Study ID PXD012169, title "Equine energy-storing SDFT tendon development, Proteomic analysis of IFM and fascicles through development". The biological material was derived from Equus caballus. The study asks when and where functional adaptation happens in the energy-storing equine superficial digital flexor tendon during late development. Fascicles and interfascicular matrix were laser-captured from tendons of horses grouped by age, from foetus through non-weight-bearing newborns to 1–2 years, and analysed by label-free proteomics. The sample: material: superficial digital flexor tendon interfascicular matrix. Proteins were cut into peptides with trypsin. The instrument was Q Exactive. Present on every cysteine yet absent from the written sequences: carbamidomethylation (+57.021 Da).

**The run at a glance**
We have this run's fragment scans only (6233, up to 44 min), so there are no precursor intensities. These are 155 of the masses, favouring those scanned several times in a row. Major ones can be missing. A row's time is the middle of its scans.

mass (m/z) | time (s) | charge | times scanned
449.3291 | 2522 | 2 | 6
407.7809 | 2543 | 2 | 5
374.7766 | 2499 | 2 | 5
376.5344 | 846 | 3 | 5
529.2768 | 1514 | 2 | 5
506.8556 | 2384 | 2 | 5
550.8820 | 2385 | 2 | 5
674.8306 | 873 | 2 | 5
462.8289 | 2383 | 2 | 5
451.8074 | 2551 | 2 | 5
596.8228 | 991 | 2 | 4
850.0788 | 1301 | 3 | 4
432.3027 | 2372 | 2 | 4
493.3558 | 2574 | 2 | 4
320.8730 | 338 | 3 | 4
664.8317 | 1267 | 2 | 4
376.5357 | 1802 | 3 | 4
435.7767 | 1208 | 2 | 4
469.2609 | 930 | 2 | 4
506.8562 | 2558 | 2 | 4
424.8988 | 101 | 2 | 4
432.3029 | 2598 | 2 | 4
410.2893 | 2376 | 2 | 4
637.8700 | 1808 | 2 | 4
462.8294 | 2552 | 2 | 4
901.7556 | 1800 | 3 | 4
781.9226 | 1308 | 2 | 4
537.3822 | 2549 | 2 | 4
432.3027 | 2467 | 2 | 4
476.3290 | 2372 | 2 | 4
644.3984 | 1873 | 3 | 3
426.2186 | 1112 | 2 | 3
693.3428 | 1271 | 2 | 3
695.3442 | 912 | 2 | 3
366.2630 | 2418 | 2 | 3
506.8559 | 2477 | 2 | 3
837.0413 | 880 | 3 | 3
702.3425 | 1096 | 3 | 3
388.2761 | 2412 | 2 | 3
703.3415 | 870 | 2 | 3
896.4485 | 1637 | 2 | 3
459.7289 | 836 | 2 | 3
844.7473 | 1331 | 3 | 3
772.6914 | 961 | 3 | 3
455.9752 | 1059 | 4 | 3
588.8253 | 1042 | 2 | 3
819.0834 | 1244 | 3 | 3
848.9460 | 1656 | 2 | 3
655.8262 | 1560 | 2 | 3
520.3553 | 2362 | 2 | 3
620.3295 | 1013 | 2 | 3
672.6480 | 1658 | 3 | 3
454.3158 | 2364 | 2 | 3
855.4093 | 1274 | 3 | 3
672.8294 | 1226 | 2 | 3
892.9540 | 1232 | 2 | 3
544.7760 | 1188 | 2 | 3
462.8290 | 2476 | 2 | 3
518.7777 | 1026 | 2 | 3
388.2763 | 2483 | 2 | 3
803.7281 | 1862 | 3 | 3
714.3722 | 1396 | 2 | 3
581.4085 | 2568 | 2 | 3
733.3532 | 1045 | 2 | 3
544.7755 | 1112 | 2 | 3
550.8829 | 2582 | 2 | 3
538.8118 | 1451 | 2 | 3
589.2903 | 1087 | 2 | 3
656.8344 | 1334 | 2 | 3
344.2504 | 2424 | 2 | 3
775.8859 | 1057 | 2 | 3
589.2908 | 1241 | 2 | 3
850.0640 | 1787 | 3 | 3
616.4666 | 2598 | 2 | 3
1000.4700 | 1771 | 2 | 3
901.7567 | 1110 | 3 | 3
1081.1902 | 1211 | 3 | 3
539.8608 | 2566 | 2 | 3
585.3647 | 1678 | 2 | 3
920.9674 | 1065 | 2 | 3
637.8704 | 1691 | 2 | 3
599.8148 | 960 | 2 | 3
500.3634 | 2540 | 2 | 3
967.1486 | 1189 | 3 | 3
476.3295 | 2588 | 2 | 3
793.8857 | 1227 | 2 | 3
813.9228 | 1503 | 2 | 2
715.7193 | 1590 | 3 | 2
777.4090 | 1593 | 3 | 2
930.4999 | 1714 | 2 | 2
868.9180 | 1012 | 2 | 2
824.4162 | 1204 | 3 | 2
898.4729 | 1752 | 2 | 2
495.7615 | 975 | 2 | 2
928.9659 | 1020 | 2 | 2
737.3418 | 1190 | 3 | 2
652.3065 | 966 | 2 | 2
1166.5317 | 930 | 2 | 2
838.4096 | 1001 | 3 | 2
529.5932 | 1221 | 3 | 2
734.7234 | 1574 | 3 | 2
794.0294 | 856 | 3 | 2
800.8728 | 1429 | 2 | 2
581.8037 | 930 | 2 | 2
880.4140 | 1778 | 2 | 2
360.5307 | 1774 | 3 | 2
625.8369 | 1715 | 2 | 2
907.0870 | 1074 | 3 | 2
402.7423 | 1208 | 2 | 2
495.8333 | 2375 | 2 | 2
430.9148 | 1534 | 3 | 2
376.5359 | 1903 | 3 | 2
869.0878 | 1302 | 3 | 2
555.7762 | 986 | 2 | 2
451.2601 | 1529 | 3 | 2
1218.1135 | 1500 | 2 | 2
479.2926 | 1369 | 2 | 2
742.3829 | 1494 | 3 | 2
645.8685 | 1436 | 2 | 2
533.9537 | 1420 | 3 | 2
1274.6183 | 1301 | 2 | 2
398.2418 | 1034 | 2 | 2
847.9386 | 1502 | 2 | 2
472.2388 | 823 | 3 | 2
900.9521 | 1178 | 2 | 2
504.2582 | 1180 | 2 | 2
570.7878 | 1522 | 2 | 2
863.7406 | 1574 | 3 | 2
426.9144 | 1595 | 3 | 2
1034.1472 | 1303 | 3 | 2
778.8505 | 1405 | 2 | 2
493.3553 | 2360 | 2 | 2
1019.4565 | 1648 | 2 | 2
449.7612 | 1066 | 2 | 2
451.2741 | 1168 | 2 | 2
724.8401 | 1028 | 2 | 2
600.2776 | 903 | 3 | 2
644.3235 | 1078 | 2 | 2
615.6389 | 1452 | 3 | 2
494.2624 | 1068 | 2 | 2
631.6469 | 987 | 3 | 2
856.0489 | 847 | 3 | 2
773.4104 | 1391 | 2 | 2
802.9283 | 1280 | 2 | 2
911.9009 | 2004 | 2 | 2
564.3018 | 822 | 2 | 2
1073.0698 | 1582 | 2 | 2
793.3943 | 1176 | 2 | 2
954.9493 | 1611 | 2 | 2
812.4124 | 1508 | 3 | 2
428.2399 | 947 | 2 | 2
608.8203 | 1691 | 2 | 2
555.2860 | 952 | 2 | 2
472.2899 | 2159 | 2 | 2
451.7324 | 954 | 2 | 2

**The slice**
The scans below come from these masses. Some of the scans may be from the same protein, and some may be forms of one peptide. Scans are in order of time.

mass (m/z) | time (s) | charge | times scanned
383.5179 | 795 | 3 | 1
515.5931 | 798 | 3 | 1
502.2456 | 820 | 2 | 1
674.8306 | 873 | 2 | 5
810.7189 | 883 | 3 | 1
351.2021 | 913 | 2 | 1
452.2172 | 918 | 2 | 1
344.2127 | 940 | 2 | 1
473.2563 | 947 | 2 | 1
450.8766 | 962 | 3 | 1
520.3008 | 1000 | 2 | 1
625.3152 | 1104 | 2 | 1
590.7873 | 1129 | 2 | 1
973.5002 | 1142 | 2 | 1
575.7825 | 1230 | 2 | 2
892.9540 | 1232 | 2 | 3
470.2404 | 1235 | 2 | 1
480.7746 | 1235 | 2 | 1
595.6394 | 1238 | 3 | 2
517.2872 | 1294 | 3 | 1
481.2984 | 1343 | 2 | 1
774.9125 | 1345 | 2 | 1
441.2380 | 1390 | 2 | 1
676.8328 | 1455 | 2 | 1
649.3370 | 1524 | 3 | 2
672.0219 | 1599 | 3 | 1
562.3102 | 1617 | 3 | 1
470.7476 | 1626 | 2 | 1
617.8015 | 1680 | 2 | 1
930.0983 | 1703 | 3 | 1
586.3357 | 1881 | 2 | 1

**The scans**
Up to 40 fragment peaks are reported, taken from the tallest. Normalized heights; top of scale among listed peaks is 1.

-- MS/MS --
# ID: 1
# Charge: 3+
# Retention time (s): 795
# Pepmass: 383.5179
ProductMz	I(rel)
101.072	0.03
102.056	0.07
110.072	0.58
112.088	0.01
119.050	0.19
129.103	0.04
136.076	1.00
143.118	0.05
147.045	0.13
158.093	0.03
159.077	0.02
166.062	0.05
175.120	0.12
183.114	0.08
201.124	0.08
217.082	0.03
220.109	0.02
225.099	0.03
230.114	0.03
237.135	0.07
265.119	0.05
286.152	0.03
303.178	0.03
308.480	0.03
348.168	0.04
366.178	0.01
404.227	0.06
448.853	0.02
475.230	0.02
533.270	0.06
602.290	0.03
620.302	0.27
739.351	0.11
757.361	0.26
Sequences that fit:
1. YEVHSETQR, 0.99
Marked peaks: y1+ at 175.120, y2+ at 303.178, y3+ at 404.227, y4+ at 533.270, y5+ at 620.302, y6+ at 757.361, y1-NH3+ at 158.093, y2-NH3+ at 286.152, y5-H2O+ at 602.290, y6-H2O+ at 739.351, int. SE at 217.082, int. HS at 225.099, int. TQ at 230.114, int. VH at 237.135, int. EVH-H2O at 348.168, int. EVH at 366.178, imm(Q) at 101.072, imm(E) at 102.056, imm(H) at 110.072, imm(R-NH3) at 112.088, imm(Y) at 136.076

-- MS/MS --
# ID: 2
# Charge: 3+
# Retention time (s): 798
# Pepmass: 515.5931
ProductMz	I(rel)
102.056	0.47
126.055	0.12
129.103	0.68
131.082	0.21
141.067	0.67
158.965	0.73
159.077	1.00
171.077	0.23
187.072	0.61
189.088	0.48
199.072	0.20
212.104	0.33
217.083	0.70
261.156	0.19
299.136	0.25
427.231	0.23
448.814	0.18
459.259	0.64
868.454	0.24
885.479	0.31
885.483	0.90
Sequences that fit:
1. GESEVSAPNSKPTNK, 0.90
Marked peaks: y2+ at 261.156, y2++ at 131.082, y4+ at 459.259, y8+ at 885.479, b2+ at 187.072, y1-H2O+ at 129.103, y8-NH3+ at 868.454, a2+ at 159.077, int. PNS at 299.136, int. PNSK at 427.231, imm(E) at 102.056

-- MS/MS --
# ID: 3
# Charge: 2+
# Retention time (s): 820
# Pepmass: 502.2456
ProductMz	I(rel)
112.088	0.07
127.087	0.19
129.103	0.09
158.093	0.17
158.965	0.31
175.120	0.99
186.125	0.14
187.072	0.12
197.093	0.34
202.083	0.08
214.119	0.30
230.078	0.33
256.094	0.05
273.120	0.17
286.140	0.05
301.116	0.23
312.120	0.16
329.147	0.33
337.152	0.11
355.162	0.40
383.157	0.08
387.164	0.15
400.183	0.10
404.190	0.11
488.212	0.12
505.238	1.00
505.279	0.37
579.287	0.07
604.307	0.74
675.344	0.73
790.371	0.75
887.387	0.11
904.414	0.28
Sequences that fit:
1. VNDAVTNDR, 0.99
Marked peaks: y1+ at 175.120, y3+ at 404.190, y4+ at 505.238, y5+ at 604.307, y6+ at 675.344, y7+ at 790.371, y8+ at 904.414, b2+ at 214.119, b3+ at 329.147, b4+ at 400.183, y1-NH3+ at 158.093, y2-NH3+ at 273.120, y3-NH3+ at 387.164, y4-NH3+ at 488.212, y8-NH3+ at 887.387, b2-NH3+ at 197.093, b3-NH3+ at 312.120, b4-NH3+ at 383.157, a2+ at 186.125, int. DA at 187.072, int. ND-CO at 202.083, int. ND at 230.078, int. DAV at 286.140, int. NDA at 301.116, imm(R-NH3) at 112.088

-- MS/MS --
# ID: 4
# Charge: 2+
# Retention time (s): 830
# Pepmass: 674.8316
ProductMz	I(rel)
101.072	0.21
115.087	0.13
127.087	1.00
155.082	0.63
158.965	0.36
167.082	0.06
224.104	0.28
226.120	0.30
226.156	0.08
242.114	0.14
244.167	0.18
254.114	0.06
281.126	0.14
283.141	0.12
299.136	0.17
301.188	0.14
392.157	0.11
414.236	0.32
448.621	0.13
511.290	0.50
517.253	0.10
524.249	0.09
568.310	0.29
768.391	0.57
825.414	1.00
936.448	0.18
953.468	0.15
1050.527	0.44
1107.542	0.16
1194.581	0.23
Sequences that fit:
1. GPSGPQGP(ox)SGPP(ox)GPK, 0.75
Marked peaks: y2+ at 244.167, y3+ at 301.188, y4+ at 414.236, y5+ at 511.290, y6+ at 568.310, y8+ at 768.391, y9+ at 825.414, y10+ at 953.468, y11+ at 1050.527, y12+ at 1107.542, y13+ at 1194.581, b2+ at 155.082, b3+ at 242.114, b4+ at 299.136, b6+ at 524.249, y2-H2O+ at 226.156, y10-NH3+ at 936.448, y11-NH3++ at 517.253, b3-H2O+ at 224.104, b4-H2O+ at 281.126, a2+ at 127.087, int. PQ at 226.120, int. GPQ at 283.141, imm(Q) at 101.072

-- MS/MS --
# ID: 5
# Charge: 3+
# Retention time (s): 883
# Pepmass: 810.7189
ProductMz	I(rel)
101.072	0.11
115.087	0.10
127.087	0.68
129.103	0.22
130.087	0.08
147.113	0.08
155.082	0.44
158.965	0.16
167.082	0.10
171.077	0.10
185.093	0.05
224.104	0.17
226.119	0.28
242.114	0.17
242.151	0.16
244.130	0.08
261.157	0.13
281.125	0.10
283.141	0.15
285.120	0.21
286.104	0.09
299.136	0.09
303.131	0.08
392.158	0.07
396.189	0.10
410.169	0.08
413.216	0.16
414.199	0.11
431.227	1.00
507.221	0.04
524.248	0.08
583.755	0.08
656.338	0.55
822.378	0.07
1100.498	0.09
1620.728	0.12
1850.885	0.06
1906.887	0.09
Sequences that fit:
1. GPSGPQGPSGP(ox)P(ox)GPKGNSGEPGAP(ox)GNK, 0.15
2. GPSGPQGPSGPP(ox)GP(ox)KGNSGEPGAP(ox)GNK, 0.15
Marked peaks, taking the likeliest candidate: y1+ at 147.113, y2+ at 261.157, y4+ at 431.227, y7+ at 656.338, y12+ at 1100.498, y21+ at 1906.887, b2+ at 155.082, b3+ at 242.114, b4+ at 299.136, b5+ at 396.189, b6+ at 524.248, b10+ at 822.378, y1-H2O+ at 129.103, y1-NH3+ at 130.087, y2-NH3+ at 244.130, y4-H2O+ at 413.216, y4-NH3+ at 414.199, b3-H2O+ at 224.104, b4-H2O+ at 281.125, b6-NH3+ at 507.221, a2+ at 127.087, int. PS-H2O at 167.082, int. GP(ox) at 171.077, int. PS at 185.093, int. PQ at 226.119, int. GPQ at 283.141, int. P(ox)GN at 285.120, imm(Q) at 101.072

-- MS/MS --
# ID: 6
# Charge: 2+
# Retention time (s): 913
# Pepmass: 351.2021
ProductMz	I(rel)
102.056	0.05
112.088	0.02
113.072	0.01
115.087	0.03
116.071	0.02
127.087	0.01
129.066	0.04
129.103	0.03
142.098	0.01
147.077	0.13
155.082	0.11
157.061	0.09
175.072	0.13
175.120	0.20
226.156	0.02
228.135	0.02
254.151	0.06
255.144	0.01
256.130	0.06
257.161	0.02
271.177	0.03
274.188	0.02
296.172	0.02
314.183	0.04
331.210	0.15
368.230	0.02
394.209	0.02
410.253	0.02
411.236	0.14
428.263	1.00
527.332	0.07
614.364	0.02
Sequences that fit:
1. SSVPGVR, 0.99
Marked peaks: y1+ at 175.120, y2+ at 274.188, y3+ at 331.210, y4+ at 428.263, y5+ at 527.332, y6+ at 614.364, b2+ at 175.072, y2-NH3+ at 257.161, y3-NH3+ at 314.183, y4-H2O+ at 410.253, y4-NH3+ at 411.236, b2-H2O+ at 157.061, b3-H2O+ at 256.130, a2+ at 147.077, int. PG-CO at 127.087, int. PG at 155.082, int. VPG at 254.151, imm(R-NH3) at 112.088

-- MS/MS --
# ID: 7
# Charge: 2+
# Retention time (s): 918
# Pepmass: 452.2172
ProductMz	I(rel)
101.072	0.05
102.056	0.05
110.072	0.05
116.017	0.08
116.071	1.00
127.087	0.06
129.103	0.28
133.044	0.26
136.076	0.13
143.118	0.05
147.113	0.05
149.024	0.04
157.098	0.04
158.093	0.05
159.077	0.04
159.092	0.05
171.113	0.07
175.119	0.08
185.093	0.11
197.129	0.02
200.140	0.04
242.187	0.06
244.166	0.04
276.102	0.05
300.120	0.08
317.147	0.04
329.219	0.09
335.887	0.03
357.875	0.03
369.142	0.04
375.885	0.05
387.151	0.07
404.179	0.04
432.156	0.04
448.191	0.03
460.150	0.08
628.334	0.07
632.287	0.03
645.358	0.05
Sequences that fit:
1. KLSPSDCP, 0.98
Marked peaks: y1+ at 116.071, y2+ at 276.102, b2+ at 242.187, b3+ at 329.219, b6+ at 628.334, y4-H2O+ at 460.150, int. PSD at 300.120, int. SPSD at 387.151, imm(C(cam)) at 133.044

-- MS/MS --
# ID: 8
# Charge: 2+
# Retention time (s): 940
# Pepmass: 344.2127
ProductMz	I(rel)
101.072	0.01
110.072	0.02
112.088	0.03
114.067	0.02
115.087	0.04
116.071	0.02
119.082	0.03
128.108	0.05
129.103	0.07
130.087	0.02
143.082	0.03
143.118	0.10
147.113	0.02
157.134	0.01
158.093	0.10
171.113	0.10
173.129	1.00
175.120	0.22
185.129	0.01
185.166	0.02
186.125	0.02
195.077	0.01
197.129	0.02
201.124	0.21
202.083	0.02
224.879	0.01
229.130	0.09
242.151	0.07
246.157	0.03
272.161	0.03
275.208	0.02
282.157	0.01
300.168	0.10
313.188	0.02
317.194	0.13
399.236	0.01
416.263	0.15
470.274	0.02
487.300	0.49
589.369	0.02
Sequences that fit:
1. SLAVAAR, 0.99
Marked peaks: y1+ at 175.120, y2+ at 246.157, y3+ at 317.194, y4+ at 416.263, y5+ at 487.300, b2+ at 201.124, b3+ at 272.161, y1-NH3+ at 158.093, y2-NH3+ at 229.130, y3-NH3+ at 300.168, y4-NH3+ at 399.236, y5-NH3+ at 470.274, a2+ at 173.129, int. AA-CO at 115.087, int. AA at 143.082, int. AV-CO at 143.118, int. LA-CO at 157.134, int. AV at 171.113, int. LA at 185.129, int. AVA at 242.151, int. AVAA at 313.188, imm(R-NH3) at 112.088

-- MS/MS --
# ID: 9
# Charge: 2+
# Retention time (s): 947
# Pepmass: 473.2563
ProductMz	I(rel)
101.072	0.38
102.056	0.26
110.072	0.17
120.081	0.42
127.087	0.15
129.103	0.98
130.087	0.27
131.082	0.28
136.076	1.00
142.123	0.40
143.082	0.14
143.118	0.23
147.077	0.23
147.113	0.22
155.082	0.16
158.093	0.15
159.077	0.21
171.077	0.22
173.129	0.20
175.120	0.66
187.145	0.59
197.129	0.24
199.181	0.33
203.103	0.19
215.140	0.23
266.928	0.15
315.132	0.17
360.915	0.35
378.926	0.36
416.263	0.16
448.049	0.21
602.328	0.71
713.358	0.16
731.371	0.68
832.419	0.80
Sequences that fit:
1. ITEGEQLR, 0.98
Marked peaks: y1+ at 175.120, y3+ at 416.263, y5+ at 602.328, y6+ at 731.371, y7+ at 832.419, b2+ at 215.140, y1-NH3+ at 158.093, y6-H2O+ at 713.358, b2-H2O+ at 197.129, a2+ at 187.145, int. GEQ at 315.132, imm(Q) at 101.072, imm(E) at 102.056

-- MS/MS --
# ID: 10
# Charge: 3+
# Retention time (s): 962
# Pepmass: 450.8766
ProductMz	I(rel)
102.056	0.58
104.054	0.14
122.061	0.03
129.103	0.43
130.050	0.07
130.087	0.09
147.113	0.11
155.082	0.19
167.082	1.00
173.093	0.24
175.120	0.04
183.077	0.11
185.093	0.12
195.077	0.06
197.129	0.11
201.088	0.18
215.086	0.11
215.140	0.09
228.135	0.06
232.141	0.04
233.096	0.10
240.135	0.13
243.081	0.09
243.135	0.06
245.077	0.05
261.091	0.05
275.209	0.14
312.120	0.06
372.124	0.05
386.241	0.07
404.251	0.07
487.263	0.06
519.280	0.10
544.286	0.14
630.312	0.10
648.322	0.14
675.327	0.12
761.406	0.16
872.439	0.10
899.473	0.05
Sequences that fit:
1. EMEAELEDEKK, 0.99
Marked peaks: y1+ at 147.113, y2+ at 275.209, y3+ at 404.251, y4+ at 519.280, y5+ at 648.322, y6+ at 761.406, b2+ at 261.091, y1-H2O+ at 129.103, y1-NH3+ at 130.087, y3-H2O+ at 386.241, y5-H2O+ at 630.312, y7-H2O+ at 872.439, b2-H2O+ at 243.081, b3-H2O+ at 372.124, a1+ at 102.056, a2+ at 233.096, imm(M) at 104.054
Probably mixed in: AGVMGPAGSR, 2+, precursor 451.73. Ions: y1+ at 175.120, b3+ at 228.135, y5+ at 487.263, y6+ at 544.286, y7+ at 675.327

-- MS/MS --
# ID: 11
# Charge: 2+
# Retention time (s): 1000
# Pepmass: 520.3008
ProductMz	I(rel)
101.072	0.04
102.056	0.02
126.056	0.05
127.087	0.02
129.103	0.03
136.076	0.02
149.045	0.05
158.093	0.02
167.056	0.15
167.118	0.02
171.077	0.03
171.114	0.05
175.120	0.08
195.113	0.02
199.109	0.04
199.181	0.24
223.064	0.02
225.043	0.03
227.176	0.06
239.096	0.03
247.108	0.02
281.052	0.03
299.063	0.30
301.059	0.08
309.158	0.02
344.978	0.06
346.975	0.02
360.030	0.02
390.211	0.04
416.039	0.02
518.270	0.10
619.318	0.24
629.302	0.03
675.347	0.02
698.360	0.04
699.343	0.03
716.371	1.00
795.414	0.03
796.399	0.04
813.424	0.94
Sequences that fit:
1. LLPPTQNTR, 0.99
Marked peaks: y1+ at 175.120, y3+ at 390.211, y4+ at 518.270, y5+ at 619.318, y6+ at 716.371, y7+ at 813.424, b2+ at 227.176, y1-NH3+ at 158.093, y6-H2O+ at 698.360, y6-NH3+ at 699.343, y7-H2O+ at 795.414, y7-NH3+ at 796.399, a2+ at 199.181, int. PP-CO at 167.118, int. PT-CO at 171.114, int. PP at 195.113, int. PT at 199.109, imm(Q) at 101.072

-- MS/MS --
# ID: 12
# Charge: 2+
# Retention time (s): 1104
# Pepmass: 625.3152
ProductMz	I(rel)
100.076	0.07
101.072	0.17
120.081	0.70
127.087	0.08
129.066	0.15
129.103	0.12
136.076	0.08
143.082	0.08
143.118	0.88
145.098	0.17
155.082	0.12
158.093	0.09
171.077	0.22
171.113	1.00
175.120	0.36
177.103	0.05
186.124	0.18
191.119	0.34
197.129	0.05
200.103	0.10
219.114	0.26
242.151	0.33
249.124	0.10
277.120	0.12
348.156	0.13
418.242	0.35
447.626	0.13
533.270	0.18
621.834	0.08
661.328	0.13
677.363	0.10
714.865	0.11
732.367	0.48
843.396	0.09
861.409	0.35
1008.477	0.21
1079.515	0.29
Sequences that fit:
1. AVAFEAQDTAAR, 0.99
Marked peaks: y1+ at 175.120, y4+ at 418.242, y5+ at 533.270, y6+ at 661.328, y7+ at 732.367, y8+ at 861.409, y9+ at 1008.477, y10+ at 1079.515, b2+ at 171.113, b3+ at 242.151, y1-NH3+ at 158.093, y8-H2O+ at 843.396, a2+ at 143.118, int. AA at 143.082, int. AF-CO at 191.119, int. AQ at 200.103, int. AF at 219.114, int. FE-CO at 249.124, int. FE at 277.120, int. AFE at 348.156, imm(Q) at 101.072, imm(F) at 120.081

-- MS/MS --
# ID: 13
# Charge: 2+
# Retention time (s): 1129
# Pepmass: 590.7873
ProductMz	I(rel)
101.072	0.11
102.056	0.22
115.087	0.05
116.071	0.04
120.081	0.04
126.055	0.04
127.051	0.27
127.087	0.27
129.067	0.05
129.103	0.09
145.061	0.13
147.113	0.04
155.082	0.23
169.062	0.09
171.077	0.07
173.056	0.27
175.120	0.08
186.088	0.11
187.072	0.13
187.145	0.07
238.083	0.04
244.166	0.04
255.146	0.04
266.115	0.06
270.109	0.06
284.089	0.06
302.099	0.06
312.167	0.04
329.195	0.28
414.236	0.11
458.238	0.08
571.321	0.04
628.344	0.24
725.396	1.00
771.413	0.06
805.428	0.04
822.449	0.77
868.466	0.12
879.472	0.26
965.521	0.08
Sequences that fit:
1. GDEGPPGLEGPR, 0.99
Marked peaks: y1+ at 175.120, y3+ at 329.195, y4+ at 458.238, y5+ at 571.321, y6+ at 628.344, y7+ at 725.396, y8+ at 822.449, y9+ at 879.472, b2+ at 173.056, b3+ at 302.099, y2-NH3+ at 255.146, y3-NH3+ at 312.167, y8-NH3+ at 805.428, b3-H2O+ at 284.089, a2+ at 145.061, int. GP-CO at 127.087, int. GP at 155.082, int. EG-H2O at 169.062, int. EG at 187.072, imm(E) at 102.056

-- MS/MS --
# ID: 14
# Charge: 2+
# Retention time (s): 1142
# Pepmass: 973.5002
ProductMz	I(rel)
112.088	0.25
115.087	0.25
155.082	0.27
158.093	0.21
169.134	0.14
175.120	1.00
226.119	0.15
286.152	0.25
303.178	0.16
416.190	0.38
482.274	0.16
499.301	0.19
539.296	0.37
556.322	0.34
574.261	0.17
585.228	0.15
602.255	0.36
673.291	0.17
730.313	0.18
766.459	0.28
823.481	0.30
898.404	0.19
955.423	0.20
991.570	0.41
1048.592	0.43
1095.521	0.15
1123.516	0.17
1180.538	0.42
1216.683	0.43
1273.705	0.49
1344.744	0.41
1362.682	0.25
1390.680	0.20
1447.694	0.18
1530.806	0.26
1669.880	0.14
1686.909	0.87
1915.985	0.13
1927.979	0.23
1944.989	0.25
Sequences that fit:
1. SGDRGEAGPAGPAGPIGPVGAR, 0.99
Marked peaks: y1+ at 175.120, y3+ at 303.178, y5+ at 499.301, y6+ at 556.322, y8+ at 766.459, y9+ at 823.481, y11+ at 991.570, y12+ at 1048.592, y14+ at 1216.683, y15+ at 1273.705, y16+ at 1344.744, y18+ at 1530.806, y19+ at 1686.909, b4+ at 416.190, b6+ at 602.255, b7+ at 673.291, b8+ at 730.313, b10+ at 898.404, b11+ at 955.423, b13+ at 1123.516, b14+ at 1180.538, b16+ at 1390.680, b17+ at 1447.694, y1-NH3+ at 158.093, y3-NH3+ at 286.152, y5-NH3+ at 482.274, y6-NH3+ at 539.296, y19-NH3+ at 1669.880, b6-NH3+ at 585.228, a6+ at 574.261, a13+ at 1095.521, a16+ at 1362.682, int. GP at 155.082, int. AGP at 226.119, imm(R-NH3) at 112.088

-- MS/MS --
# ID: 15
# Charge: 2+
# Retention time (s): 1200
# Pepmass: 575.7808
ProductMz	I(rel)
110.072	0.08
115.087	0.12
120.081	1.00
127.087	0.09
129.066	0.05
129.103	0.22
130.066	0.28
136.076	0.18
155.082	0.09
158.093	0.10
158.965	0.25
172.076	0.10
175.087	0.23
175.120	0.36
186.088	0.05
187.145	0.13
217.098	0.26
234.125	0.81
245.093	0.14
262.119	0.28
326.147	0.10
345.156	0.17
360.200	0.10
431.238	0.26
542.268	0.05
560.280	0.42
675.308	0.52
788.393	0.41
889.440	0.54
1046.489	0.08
Sequences that fit:
1. NFTLDEAGQR, 0.99
Marked peaks: y1+ at 175.120, y3+ at 360.200, y4+ at 431.238, y5+ at 560.280, y6+ at 675.308, y7+ at 788.393, y8+ at 889.440, b2+ at 262.119, y1-NH3+ at 158.093, y5-H2O+ at 542.268, b2-NH3+ at 245.093, b3-H2O+ at 345.156, a2+ at 234.125, int. AG at 129.066, int. GQ at 186.088, imm(F) at 120.081

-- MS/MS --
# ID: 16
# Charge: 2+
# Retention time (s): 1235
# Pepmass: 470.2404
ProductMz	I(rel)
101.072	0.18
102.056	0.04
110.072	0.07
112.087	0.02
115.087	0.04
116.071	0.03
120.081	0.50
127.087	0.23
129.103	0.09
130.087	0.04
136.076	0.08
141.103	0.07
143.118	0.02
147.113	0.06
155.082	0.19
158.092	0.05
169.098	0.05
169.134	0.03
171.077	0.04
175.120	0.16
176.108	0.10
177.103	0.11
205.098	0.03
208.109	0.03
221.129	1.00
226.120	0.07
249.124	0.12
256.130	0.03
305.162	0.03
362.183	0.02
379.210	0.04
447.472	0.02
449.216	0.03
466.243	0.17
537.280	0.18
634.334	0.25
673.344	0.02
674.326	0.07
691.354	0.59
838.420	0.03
Sequences that fit:
1. TFGPASGFR, 0.99
Marked peaks: y1+ at 175.120, y3+ at 379.210, y4+ at 466.243, y5+ at 537.280, y6+ at 634.334, y7+ at 691.354, y8+ at 838.420, b2+ at 249.124, y1-NH3+ at 158.092, y2-NH3+ at 305.162, y3-NH3+ at 362.183, y4-NH3+ at 449.216, y7-H2O+ at 673.344, y7-NH3+ at 674.326, a2+ at 221.129, int. GP-CO at 127.087, int. PA-CO at 141.103, int. GP at 155.082, int. PA at 169.098, int. FG-CO at 177.103, int. FG at 205.098, int. GPA at 226.120, int. PAS at 256.130, imm(R-NH3) at 112.087, imm(F) at 120.081

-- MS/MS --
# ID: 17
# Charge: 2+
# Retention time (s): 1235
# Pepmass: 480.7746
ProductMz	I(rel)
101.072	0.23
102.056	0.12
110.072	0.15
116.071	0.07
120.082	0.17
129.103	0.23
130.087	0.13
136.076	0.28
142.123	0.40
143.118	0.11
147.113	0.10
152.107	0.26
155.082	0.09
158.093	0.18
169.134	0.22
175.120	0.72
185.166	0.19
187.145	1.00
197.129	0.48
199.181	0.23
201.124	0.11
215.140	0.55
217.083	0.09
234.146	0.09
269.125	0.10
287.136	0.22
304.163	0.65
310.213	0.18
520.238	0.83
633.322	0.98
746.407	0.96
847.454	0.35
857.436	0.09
Sequences that fit:
1. LTILSEER, 0.99
Marked peaks: y1+ at 175.120, y2+ at 304.163, y4+ at 520.238, y5+ at 633.322, y6+ at 746.407, y7+ at 847.454, b2+ at 215.140, y1-NH3+ at 158.093, y2-NH3+ at 287.136, b2-H2O+ at 197.129, b3-H2O+ at 310.213, a2+ at 187.145, int. LS at 201.124, int. SE at 217.083, imm(E) at 102.056

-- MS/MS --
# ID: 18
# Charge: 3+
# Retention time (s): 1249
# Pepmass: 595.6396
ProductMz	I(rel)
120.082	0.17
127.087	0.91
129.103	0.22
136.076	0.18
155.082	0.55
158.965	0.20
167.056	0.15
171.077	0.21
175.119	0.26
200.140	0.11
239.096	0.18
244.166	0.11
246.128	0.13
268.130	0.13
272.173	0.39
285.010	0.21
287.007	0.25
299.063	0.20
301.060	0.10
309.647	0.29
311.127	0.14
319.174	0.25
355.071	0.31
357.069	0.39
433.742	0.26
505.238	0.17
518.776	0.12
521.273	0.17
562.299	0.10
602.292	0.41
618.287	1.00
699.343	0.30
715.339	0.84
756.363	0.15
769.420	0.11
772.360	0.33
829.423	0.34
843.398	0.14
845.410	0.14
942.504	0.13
Sequences that fit:
1. GPPGPVGPP(ox)GLAGPP(ox)GESGR, 0.45
2. GPP(ox)GPVGPPGLAGPP(ox)GESGR, 0.20
Marked peaks, taking the likeliest candidate: y1+ at 175.119, y3+ at 319.174, y5+ at 505.238, y6+ at 618.287, y6++ at 309.647, y7+ at 715.339, y8+ at 772.360, y9+ at 843.398, b2+ at 155.082, b7+ at 562.299, b10+ at 829.423, b11+ at 942.504, a2+ at 127.087, int. P(ox)G at 171.077, int. GPP(ox) at 268.130, int. PVGPP(ox)G at 521.273

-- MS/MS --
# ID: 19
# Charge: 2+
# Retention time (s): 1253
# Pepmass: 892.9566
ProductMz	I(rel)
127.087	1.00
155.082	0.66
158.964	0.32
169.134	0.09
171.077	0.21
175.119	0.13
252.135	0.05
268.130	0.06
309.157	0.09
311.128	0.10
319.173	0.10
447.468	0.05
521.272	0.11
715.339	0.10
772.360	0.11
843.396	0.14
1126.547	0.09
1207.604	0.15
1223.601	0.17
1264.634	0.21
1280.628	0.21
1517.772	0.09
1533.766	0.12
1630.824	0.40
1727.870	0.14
Sequences that fit:
1. GPPGPVGPP(ox)GLAGPP(ox)GESGR, 0.60
2. GPP(ox)GPVGPPGLAGPP(ox)GESGR, 0.05
Marked peaks, taking the likeliest candidate: y1+ at 175.119, y3+ at 319.173, y7+ at 715.339, y8+ at 772.360, y9+ at 843.396, y12+ at 1126.547, y13+ at 1223.601, y14+ at 1280.628, y17+ at 1533.766, y18+ at 1630.824, y19+ at 1727.870, b2+ at 155.082, b3+ at 252.135, b4+ at 309.157, a2+ at 127.087, int. P(ox)G at 171.077, int. GPP(ox) at 268.130, int. PVGPP(ox)G at 521.272

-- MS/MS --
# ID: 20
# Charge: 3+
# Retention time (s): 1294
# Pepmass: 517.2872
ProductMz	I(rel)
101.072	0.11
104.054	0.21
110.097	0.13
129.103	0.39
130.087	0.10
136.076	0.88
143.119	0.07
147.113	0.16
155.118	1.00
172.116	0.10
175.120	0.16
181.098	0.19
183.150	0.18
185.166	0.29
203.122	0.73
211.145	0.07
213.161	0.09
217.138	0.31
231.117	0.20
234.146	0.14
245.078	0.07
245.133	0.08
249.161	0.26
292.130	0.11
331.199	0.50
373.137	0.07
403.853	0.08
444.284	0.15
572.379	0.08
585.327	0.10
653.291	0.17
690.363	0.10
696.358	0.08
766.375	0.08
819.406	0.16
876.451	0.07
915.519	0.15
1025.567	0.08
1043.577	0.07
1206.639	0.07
Sequences that fit:
1. VMIYQDEVKLPSK, 0.90
Marked peaks: y1+ at 147.113, y2+ at 234.146, y3+ at 331.199, y4+ at 444.284, y5+ at 572.379, y8+ at 915.519, y9+ at 1043.577, y10+ at 1206.639, b2+ at 231.117, y1-H2O+ at 129.103, y1-NH3+ at 130.087, y9-H2O+ at 1025.567, a2+ at 203.122, int. LP-CO at 183.150, int. LP at 211.145, int. MI-CO at 217.138, int. DE at 245.078, int. MI at 245.133, int. YQ at 292.130, int. QDE at 373.137, imm(Q) at 101.072, imm(M) at 104.054, imm(Y) at 136.076

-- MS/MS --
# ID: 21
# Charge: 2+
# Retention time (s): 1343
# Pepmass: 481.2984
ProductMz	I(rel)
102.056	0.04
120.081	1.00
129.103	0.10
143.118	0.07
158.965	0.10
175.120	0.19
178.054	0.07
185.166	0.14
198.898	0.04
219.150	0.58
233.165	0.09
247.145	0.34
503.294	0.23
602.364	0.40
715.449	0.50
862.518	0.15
Sequences that fit:
1. VFLVQTVR, 0.99
Marked peaks: y1+ at 175.120, y4+ at 503.294, y5+ at 602.364, y6+ at 715.449, y7+ at 862.518, b2+ at 247.145, a2+ at 219.150, imm(F) at 120.081

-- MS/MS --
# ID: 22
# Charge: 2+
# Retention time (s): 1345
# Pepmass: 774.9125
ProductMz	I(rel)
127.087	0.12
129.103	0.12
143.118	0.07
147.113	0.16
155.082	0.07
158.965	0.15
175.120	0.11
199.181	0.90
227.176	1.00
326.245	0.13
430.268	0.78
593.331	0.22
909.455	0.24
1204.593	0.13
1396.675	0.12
Sequences that fit:
1. ILVANEGCVYPSVK, 0.90
Marked peaks: y1+ at 147.113, y4+ at 430.268, y5+ at 593.331, y8+ at 909.455, b2+ at 227.176, b3+ at 326.245, y1-H2O+ at 129.103, a2+ at 199.181

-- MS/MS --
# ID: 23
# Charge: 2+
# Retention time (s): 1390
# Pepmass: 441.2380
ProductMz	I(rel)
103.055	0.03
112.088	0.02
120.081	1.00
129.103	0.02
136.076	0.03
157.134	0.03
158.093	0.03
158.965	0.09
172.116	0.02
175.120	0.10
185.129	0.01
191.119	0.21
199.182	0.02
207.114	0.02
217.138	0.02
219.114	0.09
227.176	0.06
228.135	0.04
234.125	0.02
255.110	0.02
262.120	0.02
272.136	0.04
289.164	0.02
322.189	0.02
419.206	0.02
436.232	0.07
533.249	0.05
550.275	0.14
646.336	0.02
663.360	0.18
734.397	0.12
Sequences that fit:
1. FALNFNR, 0.99
Marked peaks: y1+ at 175.120, y2+ at 289.164, y3+ at 436.232, y4+ at 550.275, y5+ at 663.360, y6+ at 734.397, b2+ at 219.114, y1-NH3+ at 158.093, y2-NH3+ at 272.136, y3-NH3+ at 419.206, y4-NH3+ at 533.249, y5-NH3+ at 646.336, a2+ at 191.119, int. AL-CO at 157.134, int. AL at 185.129, int. LN at 228.135, int. NF-CO at 234.125, int. NF at 262.120, imm(R-NH3) at 112.088, imm(F) at 120.081

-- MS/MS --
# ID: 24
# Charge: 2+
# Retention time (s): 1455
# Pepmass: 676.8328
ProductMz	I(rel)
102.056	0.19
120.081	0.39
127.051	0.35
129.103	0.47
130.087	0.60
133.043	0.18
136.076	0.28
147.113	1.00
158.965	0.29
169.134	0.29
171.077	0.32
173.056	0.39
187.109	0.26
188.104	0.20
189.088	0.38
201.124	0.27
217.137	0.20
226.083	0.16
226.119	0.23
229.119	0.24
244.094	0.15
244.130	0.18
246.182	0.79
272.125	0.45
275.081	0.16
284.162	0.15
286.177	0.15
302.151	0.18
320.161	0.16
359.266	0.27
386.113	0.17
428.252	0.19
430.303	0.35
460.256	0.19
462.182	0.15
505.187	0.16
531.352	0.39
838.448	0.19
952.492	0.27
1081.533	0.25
Sequences that fit:
1. GDVENCFTAIVK, 0.99
Marked peaks: y1+ at 147.113, y2+ at 246.182, y3+ at 359.266, y4+ at 430.303, y5+ at 531.352, y7+ at 838.448, y8+ at 952.492, y9+ at 1081.533, b2+ at 173.056, b3+ at 272.125, y1-H2O+ at 129.103, y1-NH3+ at 130.087, a3+ at 244.130, int. VE-CO at 201.124, int. EN-H2O at 226.083, int. VE at 229.119, int. EN at 244.094, int. NC at 275.081, int. TAI at 286.177, int. FTA-H2O at 302.151, int. FTA at 320.161, imm(E) at 102.056, imm(F) at 120.081, imm(C(cam)) at 133.043

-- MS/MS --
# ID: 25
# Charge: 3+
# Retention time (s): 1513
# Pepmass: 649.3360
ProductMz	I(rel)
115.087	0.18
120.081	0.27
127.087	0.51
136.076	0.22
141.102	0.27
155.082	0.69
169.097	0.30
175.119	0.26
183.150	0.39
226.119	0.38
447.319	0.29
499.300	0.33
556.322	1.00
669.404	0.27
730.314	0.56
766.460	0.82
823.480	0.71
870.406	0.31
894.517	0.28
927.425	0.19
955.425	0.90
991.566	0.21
The same neutral mass as scan 14, in a different charge state, but 6 min later. Recurring here: that scan's b8+, b11+, y1+, y5+, y6+, y8+, y9+ and y11+.
Sequences that fit:
1. SGDRGEAGPAGPAGPIGPVGAR, 0.90
Marked peaks: y1+ at 175.119, y5+ at 499.300, y6+ at 556.322, y7+ at 669.404, y8+ at 766.460, y9+ at 823.480, y10+ at 894.517, y11+ at 991.566, b8+ at 730.314, b11+ at 955.425, a11+ at 927.425, int. GP-CO at 127.087, int. PA-CO at 141.102, int. GP at 155.082, int. PA at 169.097, int. AGP at 226.119

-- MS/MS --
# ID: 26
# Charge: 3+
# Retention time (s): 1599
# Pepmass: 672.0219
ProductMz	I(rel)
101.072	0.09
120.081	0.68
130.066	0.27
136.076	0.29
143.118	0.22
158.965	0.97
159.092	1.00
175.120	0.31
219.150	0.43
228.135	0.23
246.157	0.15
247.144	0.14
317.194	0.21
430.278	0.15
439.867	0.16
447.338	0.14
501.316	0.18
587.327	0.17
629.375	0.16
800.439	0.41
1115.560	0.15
Sequences that fit:
1. VQEQLTSLWEGNQALAAR, 0.99
Marked peaks: y1+ at 175.120, y2+ at 246.157, y3+ at 317.194, y4+ at 430.278, y5+ at 501.316, y6+ at 629.375, y8+ at 800.439, y10+ at 1115.560, b2+ at 228.135, imm(Q) at 101.072, imm(W) at 159.092

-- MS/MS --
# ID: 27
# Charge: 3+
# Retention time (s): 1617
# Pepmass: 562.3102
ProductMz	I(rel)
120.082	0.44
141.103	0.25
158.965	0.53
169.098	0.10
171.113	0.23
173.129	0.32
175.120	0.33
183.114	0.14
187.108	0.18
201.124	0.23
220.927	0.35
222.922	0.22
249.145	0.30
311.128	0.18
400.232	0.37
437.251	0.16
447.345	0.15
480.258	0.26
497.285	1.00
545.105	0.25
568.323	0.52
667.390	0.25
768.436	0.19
Sequences that fit:
1. SGGPTSLFAVTVAPPGAR, 0.90
Marked peaks: y1+ at 175.120, y4+ at 400.232, y5+ at 497.285, y5++ at 249.145, y6+ at 568.323, y7+ at 667.390, y8+ at 768.436, y5-NH3+ at 480.258, int. AP-CO at 141.103, int. AP at 169.098, int. AV at 171.113, int. SL-CO at 173.129, int. SL-H2O at 183.114, int. SL at 201.124, imm(F) at 120.082

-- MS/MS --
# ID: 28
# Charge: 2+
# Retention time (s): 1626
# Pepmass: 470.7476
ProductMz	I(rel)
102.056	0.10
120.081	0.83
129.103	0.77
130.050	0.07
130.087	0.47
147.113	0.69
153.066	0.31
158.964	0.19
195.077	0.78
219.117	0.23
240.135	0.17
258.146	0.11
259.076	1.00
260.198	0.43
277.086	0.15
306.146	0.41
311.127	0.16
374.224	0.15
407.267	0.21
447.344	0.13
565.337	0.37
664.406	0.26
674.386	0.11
Sequences that fit:
1. (ac)-SM(ox)VSAFLK, 0.99
Marked peaks: y1+ at 147.113, y2+ at 260.198, y3+ at 407.267, y5+ at 565.337, y6+ at 664.406, b1+ at 130.050, b2+ at 277.086, y1-H2O+ at 129.103, y1-NH3+ at 130.087, b2-H2O+ at 259.076, a1+ at 102.056, int. VSA-H2O at 240.135, int. VSA at 258.146, int. SAF at 306.146, imm(F) at 120.081

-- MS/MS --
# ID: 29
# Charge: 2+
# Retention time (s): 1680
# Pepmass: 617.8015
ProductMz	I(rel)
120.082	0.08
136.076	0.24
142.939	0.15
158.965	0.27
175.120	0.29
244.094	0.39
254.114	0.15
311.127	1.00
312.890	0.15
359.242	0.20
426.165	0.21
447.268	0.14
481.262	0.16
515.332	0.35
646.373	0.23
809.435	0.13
Sequences that fit:
1. (pyro)-QAAGDYMGVALR, 0.99
Marked peaks: y1+ at 175.120, y3+ at 359.242, y5+ at 515.332, y6+ at 646.373, y7+ at 809.435, b3+ at 254.114, b5+ at 426.165, int. AGD at 244.094, imm(Y) at 136.076

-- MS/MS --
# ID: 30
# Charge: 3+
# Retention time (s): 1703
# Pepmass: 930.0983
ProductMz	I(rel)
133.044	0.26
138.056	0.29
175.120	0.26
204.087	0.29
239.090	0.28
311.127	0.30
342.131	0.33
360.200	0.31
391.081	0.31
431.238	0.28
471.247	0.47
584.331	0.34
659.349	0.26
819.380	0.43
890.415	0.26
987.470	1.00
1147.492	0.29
Sequences that fit:
1. ILDELLQTCVDPEDCPACEVAGQR, 0.90
Marked peaks: y1+ at 175.120, y3+ at 360.200, y4+ at 431.238, y6+ at 659.349, y7+ at 819.380, y8+ at 890.415, y9+ at 987.470, y10+ at 1147.492, b4+ at 471.247, b5+ at 584.331, int. DPE at 342.131, imm(C(cam)) at 133.044

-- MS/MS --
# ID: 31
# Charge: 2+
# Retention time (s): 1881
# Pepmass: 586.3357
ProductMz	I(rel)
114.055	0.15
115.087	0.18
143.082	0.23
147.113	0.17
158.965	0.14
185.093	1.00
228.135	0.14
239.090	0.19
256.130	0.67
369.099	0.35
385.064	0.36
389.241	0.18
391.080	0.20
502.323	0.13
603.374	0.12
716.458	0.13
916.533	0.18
Sequences that fit:
1. (ac)-AAAAELTLLEK, 0.99
Marked peaks: y1+ at 147.113, y3+ at 389.241, y4+ at 502.323, y5+ at 603.374, y6+ at 716.458, y8+ at 916.533, b1+ at 114.055, b2+ at 185.093, b3+ at 256.130, a3+ at 228.135, int. AA-CO at 115.087, int. AA at 143.082

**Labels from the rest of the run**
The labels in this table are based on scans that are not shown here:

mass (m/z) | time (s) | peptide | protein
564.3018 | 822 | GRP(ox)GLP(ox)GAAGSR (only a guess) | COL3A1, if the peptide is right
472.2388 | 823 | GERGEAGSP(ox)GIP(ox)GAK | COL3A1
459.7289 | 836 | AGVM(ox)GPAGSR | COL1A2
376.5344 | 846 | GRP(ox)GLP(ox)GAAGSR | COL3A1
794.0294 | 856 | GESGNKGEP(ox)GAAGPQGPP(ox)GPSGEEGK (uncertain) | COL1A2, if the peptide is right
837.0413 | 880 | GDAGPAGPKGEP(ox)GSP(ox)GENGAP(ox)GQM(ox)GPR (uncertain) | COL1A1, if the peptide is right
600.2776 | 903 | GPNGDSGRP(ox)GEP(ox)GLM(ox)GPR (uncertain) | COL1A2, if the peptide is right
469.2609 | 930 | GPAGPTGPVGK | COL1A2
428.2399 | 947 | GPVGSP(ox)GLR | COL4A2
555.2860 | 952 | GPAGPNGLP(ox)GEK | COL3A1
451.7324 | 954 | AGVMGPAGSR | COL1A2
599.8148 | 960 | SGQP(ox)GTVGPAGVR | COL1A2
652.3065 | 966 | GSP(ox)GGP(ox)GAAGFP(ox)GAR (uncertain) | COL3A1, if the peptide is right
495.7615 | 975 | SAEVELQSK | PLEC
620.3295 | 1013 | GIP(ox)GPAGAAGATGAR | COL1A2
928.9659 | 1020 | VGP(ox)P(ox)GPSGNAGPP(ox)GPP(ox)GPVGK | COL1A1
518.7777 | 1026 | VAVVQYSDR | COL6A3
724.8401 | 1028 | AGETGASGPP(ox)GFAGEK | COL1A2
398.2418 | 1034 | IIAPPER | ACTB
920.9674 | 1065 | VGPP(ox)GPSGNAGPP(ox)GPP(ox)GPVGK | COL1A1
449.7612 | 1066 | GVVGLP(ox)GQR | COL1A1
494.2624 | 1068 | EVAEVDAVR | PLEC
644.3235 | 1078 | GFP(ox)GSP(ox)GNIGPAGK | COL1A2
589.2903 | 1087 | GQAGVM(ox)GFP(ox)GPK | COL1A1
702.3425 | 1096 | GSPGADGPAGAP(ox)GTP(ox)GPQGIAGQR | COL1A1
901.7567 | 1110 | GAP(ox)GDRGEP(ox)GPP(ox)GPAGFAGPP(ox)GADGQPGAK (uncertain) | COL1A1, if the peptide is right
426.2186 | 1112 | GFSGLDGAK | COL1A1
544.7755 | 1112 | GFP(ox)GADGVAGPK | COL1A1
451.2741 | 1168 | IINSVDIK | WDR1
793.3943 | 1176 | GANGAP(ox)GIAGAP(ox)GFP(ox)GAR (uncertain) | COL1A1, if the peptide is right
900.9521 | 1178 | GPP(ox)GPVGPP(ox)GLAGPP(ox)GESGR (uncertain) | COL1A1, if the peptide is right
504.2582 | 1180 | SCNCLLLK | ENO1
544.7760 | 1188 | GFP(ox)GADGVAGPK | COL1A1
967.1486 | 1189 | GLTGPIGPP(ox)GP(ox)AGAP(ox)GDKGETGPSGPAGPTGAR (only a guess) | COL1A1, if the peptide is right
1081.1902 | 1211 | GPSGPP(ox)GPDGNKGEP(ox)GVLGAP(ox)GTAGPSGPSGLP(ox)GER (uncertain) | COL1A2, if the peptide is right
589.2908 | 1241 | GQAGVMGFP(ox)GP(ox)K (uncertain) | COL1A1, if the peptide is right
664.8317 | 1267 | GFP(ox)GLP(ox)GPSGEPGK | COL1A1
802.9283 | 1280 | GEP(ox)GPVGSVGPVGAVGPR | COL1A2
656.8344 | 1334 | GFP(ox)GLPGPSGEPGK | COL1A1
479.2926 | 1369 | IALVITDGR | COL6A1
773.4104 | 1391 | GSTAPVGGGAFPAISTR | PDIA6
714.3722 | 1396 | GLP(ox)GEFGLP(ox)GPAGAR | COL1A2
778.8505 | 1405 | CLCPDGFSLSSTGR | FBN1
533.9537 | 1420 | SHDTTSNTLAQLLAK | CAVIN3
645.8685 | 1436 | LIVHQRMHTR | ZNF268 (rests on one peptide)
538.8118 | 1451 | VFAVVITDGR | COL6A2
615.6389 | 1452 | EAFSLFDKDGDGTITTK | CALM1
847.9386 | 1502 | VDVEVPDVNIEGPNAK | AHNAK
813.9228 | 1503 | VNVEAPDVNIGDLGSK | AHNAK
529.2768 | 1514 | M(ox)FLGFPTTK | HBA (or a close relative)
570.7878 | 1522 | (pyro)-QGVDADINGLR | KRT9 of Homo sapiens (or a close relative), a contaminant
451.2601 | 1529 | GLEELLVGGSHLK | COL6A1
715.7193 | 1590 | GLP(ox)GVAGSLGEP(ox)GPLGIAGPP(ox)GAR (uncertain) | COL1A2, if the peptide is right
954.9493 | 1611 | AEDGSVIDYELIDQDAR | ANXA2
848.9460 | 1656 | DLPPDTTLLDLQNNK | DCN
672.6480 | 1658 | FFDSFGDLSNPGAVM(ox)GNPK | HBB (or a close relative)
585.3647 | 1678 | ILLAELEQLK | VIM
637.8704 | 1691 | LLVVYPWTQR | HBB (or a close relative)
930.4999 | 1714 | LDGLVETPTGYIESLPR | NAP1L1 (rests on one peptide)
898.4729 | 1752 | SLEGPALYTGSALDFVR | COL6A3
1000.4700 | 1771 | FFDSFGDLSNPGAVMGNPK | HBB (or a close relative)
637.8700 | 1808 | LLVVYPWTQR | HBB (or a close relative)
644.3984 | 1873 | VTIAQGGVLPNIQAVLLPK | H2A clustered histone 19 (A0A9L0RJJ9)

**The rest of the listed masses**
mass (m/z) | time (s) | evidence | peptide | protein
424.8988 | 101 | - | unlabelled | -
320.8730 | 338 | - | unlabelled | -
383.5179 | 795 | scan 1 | YEVHSETQR | LAMA5
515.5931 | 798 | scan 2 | GESEVSAPNSKPTNK | SLC29A1
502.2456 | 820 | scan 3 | VNDAVTNDR | a variant or close relative of Ig-like domain-containing protein (A0A9L0SDA2)
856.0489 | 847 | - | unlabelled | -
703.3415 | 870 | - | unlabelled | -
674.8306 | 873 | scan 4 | GPSGPQGP(ox)SGPP(ox)GPK (uncertain) | COL1A1, if the peptide is right
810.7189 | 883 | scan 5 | GPSGPQGPSGP(ox)P(ox)GPKGNSGEPGAP(ox)GNK (only a guess) | COL1A1, if the peptide is right
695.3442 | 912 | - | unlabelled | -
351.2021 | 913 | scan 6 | SSVPGVR | VIM
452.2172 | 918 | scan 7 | KLSPSDCP | Ig-like domain-containing protein (A0A9L0SDA2)
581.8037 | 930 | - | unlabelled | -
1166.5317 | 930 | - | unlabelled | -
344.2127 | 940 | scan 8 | SLAVAAR | MYH9
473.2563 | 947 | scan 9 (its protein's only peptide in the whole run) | ITEGEQLR | PECAM (rests on one peptide)
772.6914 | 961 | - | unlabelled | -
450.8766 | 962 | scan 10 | EMEAELEDEKK | MYH9
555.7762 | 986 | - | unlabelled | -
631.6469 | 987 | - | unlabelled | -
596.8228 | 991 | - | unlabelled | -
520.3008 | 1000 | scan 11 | LLPPTQNTR | COL6A1
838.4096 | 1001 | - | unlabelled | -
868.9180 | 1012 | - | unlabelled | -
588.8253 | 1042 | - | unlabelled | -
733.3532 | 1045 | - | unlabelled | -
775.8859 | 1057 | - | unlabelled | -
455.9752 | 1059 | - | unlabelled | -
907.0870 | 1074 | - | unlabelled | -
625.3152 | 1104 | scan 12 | AVAFEAQDTAAR | LAMA5
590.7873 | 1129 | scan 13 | GDEGPPGLEGPR | COL6A1
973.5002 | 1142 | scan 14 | SGDRGEAGPAGPAGPIGPVGAR | COL1A1
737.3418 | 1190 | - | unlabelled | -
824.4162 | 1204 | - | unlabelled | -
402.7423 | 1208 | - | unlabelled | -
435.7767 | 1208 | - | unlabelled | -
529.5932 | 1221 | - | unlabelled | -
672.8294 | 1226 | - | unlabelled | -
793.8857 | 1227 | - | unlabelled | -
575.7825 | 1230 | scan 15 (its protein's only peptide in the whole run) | NFTLDEAGQR | CYBRD1 (rests on one peptide)
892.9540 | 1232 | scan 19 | GPPGPVGPP(ox)GLAGPP(ox)GESGR (uncertain) | COL1A1, if the peptide is right
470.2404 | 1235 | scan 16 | TFGPASGFR | DES
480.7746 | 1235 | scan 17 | LTILSEER | SPTAN1
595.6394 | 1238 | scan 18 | GPPGPVGPP(ox)GLAGPP(ox)GESGR (only a guess) | COL1A1, if the peptide is right
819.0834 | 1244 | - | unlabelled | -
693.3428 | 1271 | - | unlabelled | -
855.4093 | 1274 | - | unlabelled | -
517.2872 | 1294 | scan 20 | VMIYQDEVKLPSK | CAVIN1
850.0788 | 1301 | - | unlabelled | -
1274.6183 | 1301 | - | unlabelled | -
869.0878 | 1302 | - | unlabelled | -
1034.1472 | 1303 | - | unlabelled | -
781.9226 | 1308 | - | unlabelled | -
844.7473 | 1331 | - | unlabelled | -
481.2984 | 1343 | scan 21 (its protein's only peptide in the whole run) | VFLVQTVR | Cystatin LXN-type domain-containing protein (A0A9L0SZA4) (rests on one peptide)
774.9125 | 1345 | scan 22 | ILVANEGCVYPSVK | VWF
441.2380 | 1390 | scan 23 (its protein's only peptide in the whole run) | FALNFNR | LGALS3 (rests on one peptide)
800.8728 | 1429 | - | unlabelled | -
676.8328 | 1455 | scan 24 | GDVENCFTAIVK | ANXA1
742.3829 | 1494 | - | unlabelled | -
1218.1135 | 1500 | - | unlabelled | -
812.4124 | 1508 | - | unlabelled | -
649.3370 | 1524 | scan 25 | SGDRGEAGPAGPAGPIGPVGAR | COL1A1
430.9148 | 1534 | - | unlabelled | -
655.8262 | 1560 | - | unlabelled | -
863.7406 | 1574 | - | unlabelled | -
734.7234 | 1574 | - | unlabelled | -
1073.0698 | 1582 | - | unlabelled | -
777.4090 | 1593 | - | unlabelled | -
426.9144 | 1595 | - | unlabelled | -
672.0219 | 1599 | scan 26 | VQEQLTSLWEGNQALAAR | LAMA5
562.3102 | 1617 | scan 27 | SGGPTSLFAVTVAPPGAR | HNRNPU
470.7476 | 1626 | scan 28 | (ac)-SM(ox)VSAFLK | ANXA1
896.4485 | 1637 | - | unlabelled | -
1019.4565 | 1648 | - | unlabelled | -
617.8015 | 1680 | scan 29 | (pyro)-QAAGDYMGVALR | LAMA5
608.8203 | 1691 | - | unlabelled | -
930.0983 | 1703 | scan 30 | ILDELLQTCVDPEDCPACEVAGQR | VWF
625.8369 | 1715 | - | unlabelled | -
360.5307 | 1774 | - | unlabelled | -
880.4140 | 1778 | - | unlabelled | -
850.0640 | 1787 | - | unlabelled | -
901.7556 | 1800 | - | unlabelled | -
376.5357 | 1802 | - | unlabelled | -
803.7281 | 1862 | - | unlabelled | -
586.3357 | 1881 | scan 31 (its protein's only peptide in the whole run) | (ac)-AAAAELTLLEK | EEF1E1 (rests on one peptide)
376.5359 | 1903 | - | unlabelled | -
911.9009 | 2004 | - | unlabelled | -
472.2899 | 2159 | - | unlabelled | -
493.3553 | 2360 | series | likely an ethoxylated polymer, in a series with steps of C2H4O | -
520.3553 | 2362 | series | likely an ethoxylated polymer, in a series with steps of C2H4O | -
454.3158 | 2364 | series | likely an ethoxylated polymer, in a series with steps of C2H4O | -
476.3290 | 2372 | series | likely an ethoxylated polymer, in a series with steps of C2H4O | -
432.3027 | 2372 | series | likely an ethoxylated polymer, in a series with steps of C2H4O | -
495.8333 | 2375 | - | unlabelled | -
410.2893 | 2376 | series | likely an ethoxylated polymer, in a series with steps of C2H4O | -
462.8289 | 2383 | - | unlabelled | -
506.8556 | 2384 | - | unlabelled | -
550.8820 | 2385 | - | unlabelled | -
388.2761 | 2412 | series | likely an ethoxylated polymer, in a series with steps of C2H4O | -
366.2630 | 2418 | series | likely an ethoxylated polymer, in a series with steps of C2H4O | -
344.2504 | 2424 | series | likely an ethoxylated polymer, in a series with steps of C2H4O | -
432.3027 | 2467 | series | likely an ethoxylated polymer, in a series with steps of C2H4O | -
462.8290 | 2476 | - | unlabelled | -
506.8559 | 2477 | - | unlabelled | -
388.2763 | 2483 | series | likely an ethoxylated polymer, in a series with steps of C2H4O | -
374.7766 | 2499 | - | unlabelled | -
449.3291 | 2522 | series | likely an ethoxylated polymer, in a series with steps of C2H4O | -
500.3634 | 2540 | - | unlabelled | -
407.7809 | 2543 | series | likely an ethoxylated polymer, in a series with steps of C2H4O | -
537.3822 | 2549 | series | likely an ethoxylated polymer, in a series with steps of C2H4O | -
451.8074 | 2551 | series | likely an ethoxylated polymer, in a series with steps of C2H4O | -
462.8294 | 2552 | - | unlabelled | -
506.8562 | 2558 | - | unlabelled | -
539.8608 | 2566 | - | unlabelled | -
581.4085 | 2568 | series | likely an ethoxylated polymer, in a series with steps of C2H4O | -
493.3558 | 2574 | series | likely an ethoxylated polymer, in a series with steps of C2H4O | -
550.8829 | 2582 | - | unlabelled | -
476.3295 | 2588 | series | likely an ethoxylated polymer, in a series with steps of C2H4O | -
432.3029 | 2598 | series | likely an ethoxylated polymer, in a series with steps of C2H4O | -
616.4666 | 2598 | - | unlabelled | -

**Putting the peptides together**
- Scans 1, 12, 26 and 29: 4 peptides of Laminin subunit alpha-5 (LAMA5, F7BXV9). These scans cover residues 1710-1718, 2349-2366, 2631-2642 and 2786-2797 of its 3754 residues.
- Scans 3 and 7: 2 peptides of Ig-like domain-containing protein (A0A9L0SDA2) or of its close relatives.
- Scans 8 and 10: 2 peptides of Myosin-9 (MYH9, F6X485). These scans cover residues 1614-1624 and 1627-1633 of its 1981 residues.
- Scans 11 and 13: 2 peptides of Collagen alpha-1(VI) chain (COL6A1, A0A3Q2KM06). These scans cover residues 479-490 and 714-722 of its 1027 residues.
- Scans 22 and 30: 2 peptides of von Willebrand factor (VWF, A0A9L0R734). These scans cover residues 1022-1035 and 1297-1320 of its 2928 residues.
- Scans 24 and 28: 2 peptides of Annexin A1 (ANXA1, Q8HZM6). These scans cover residues 2-9 and 258-269 of its 346 residues.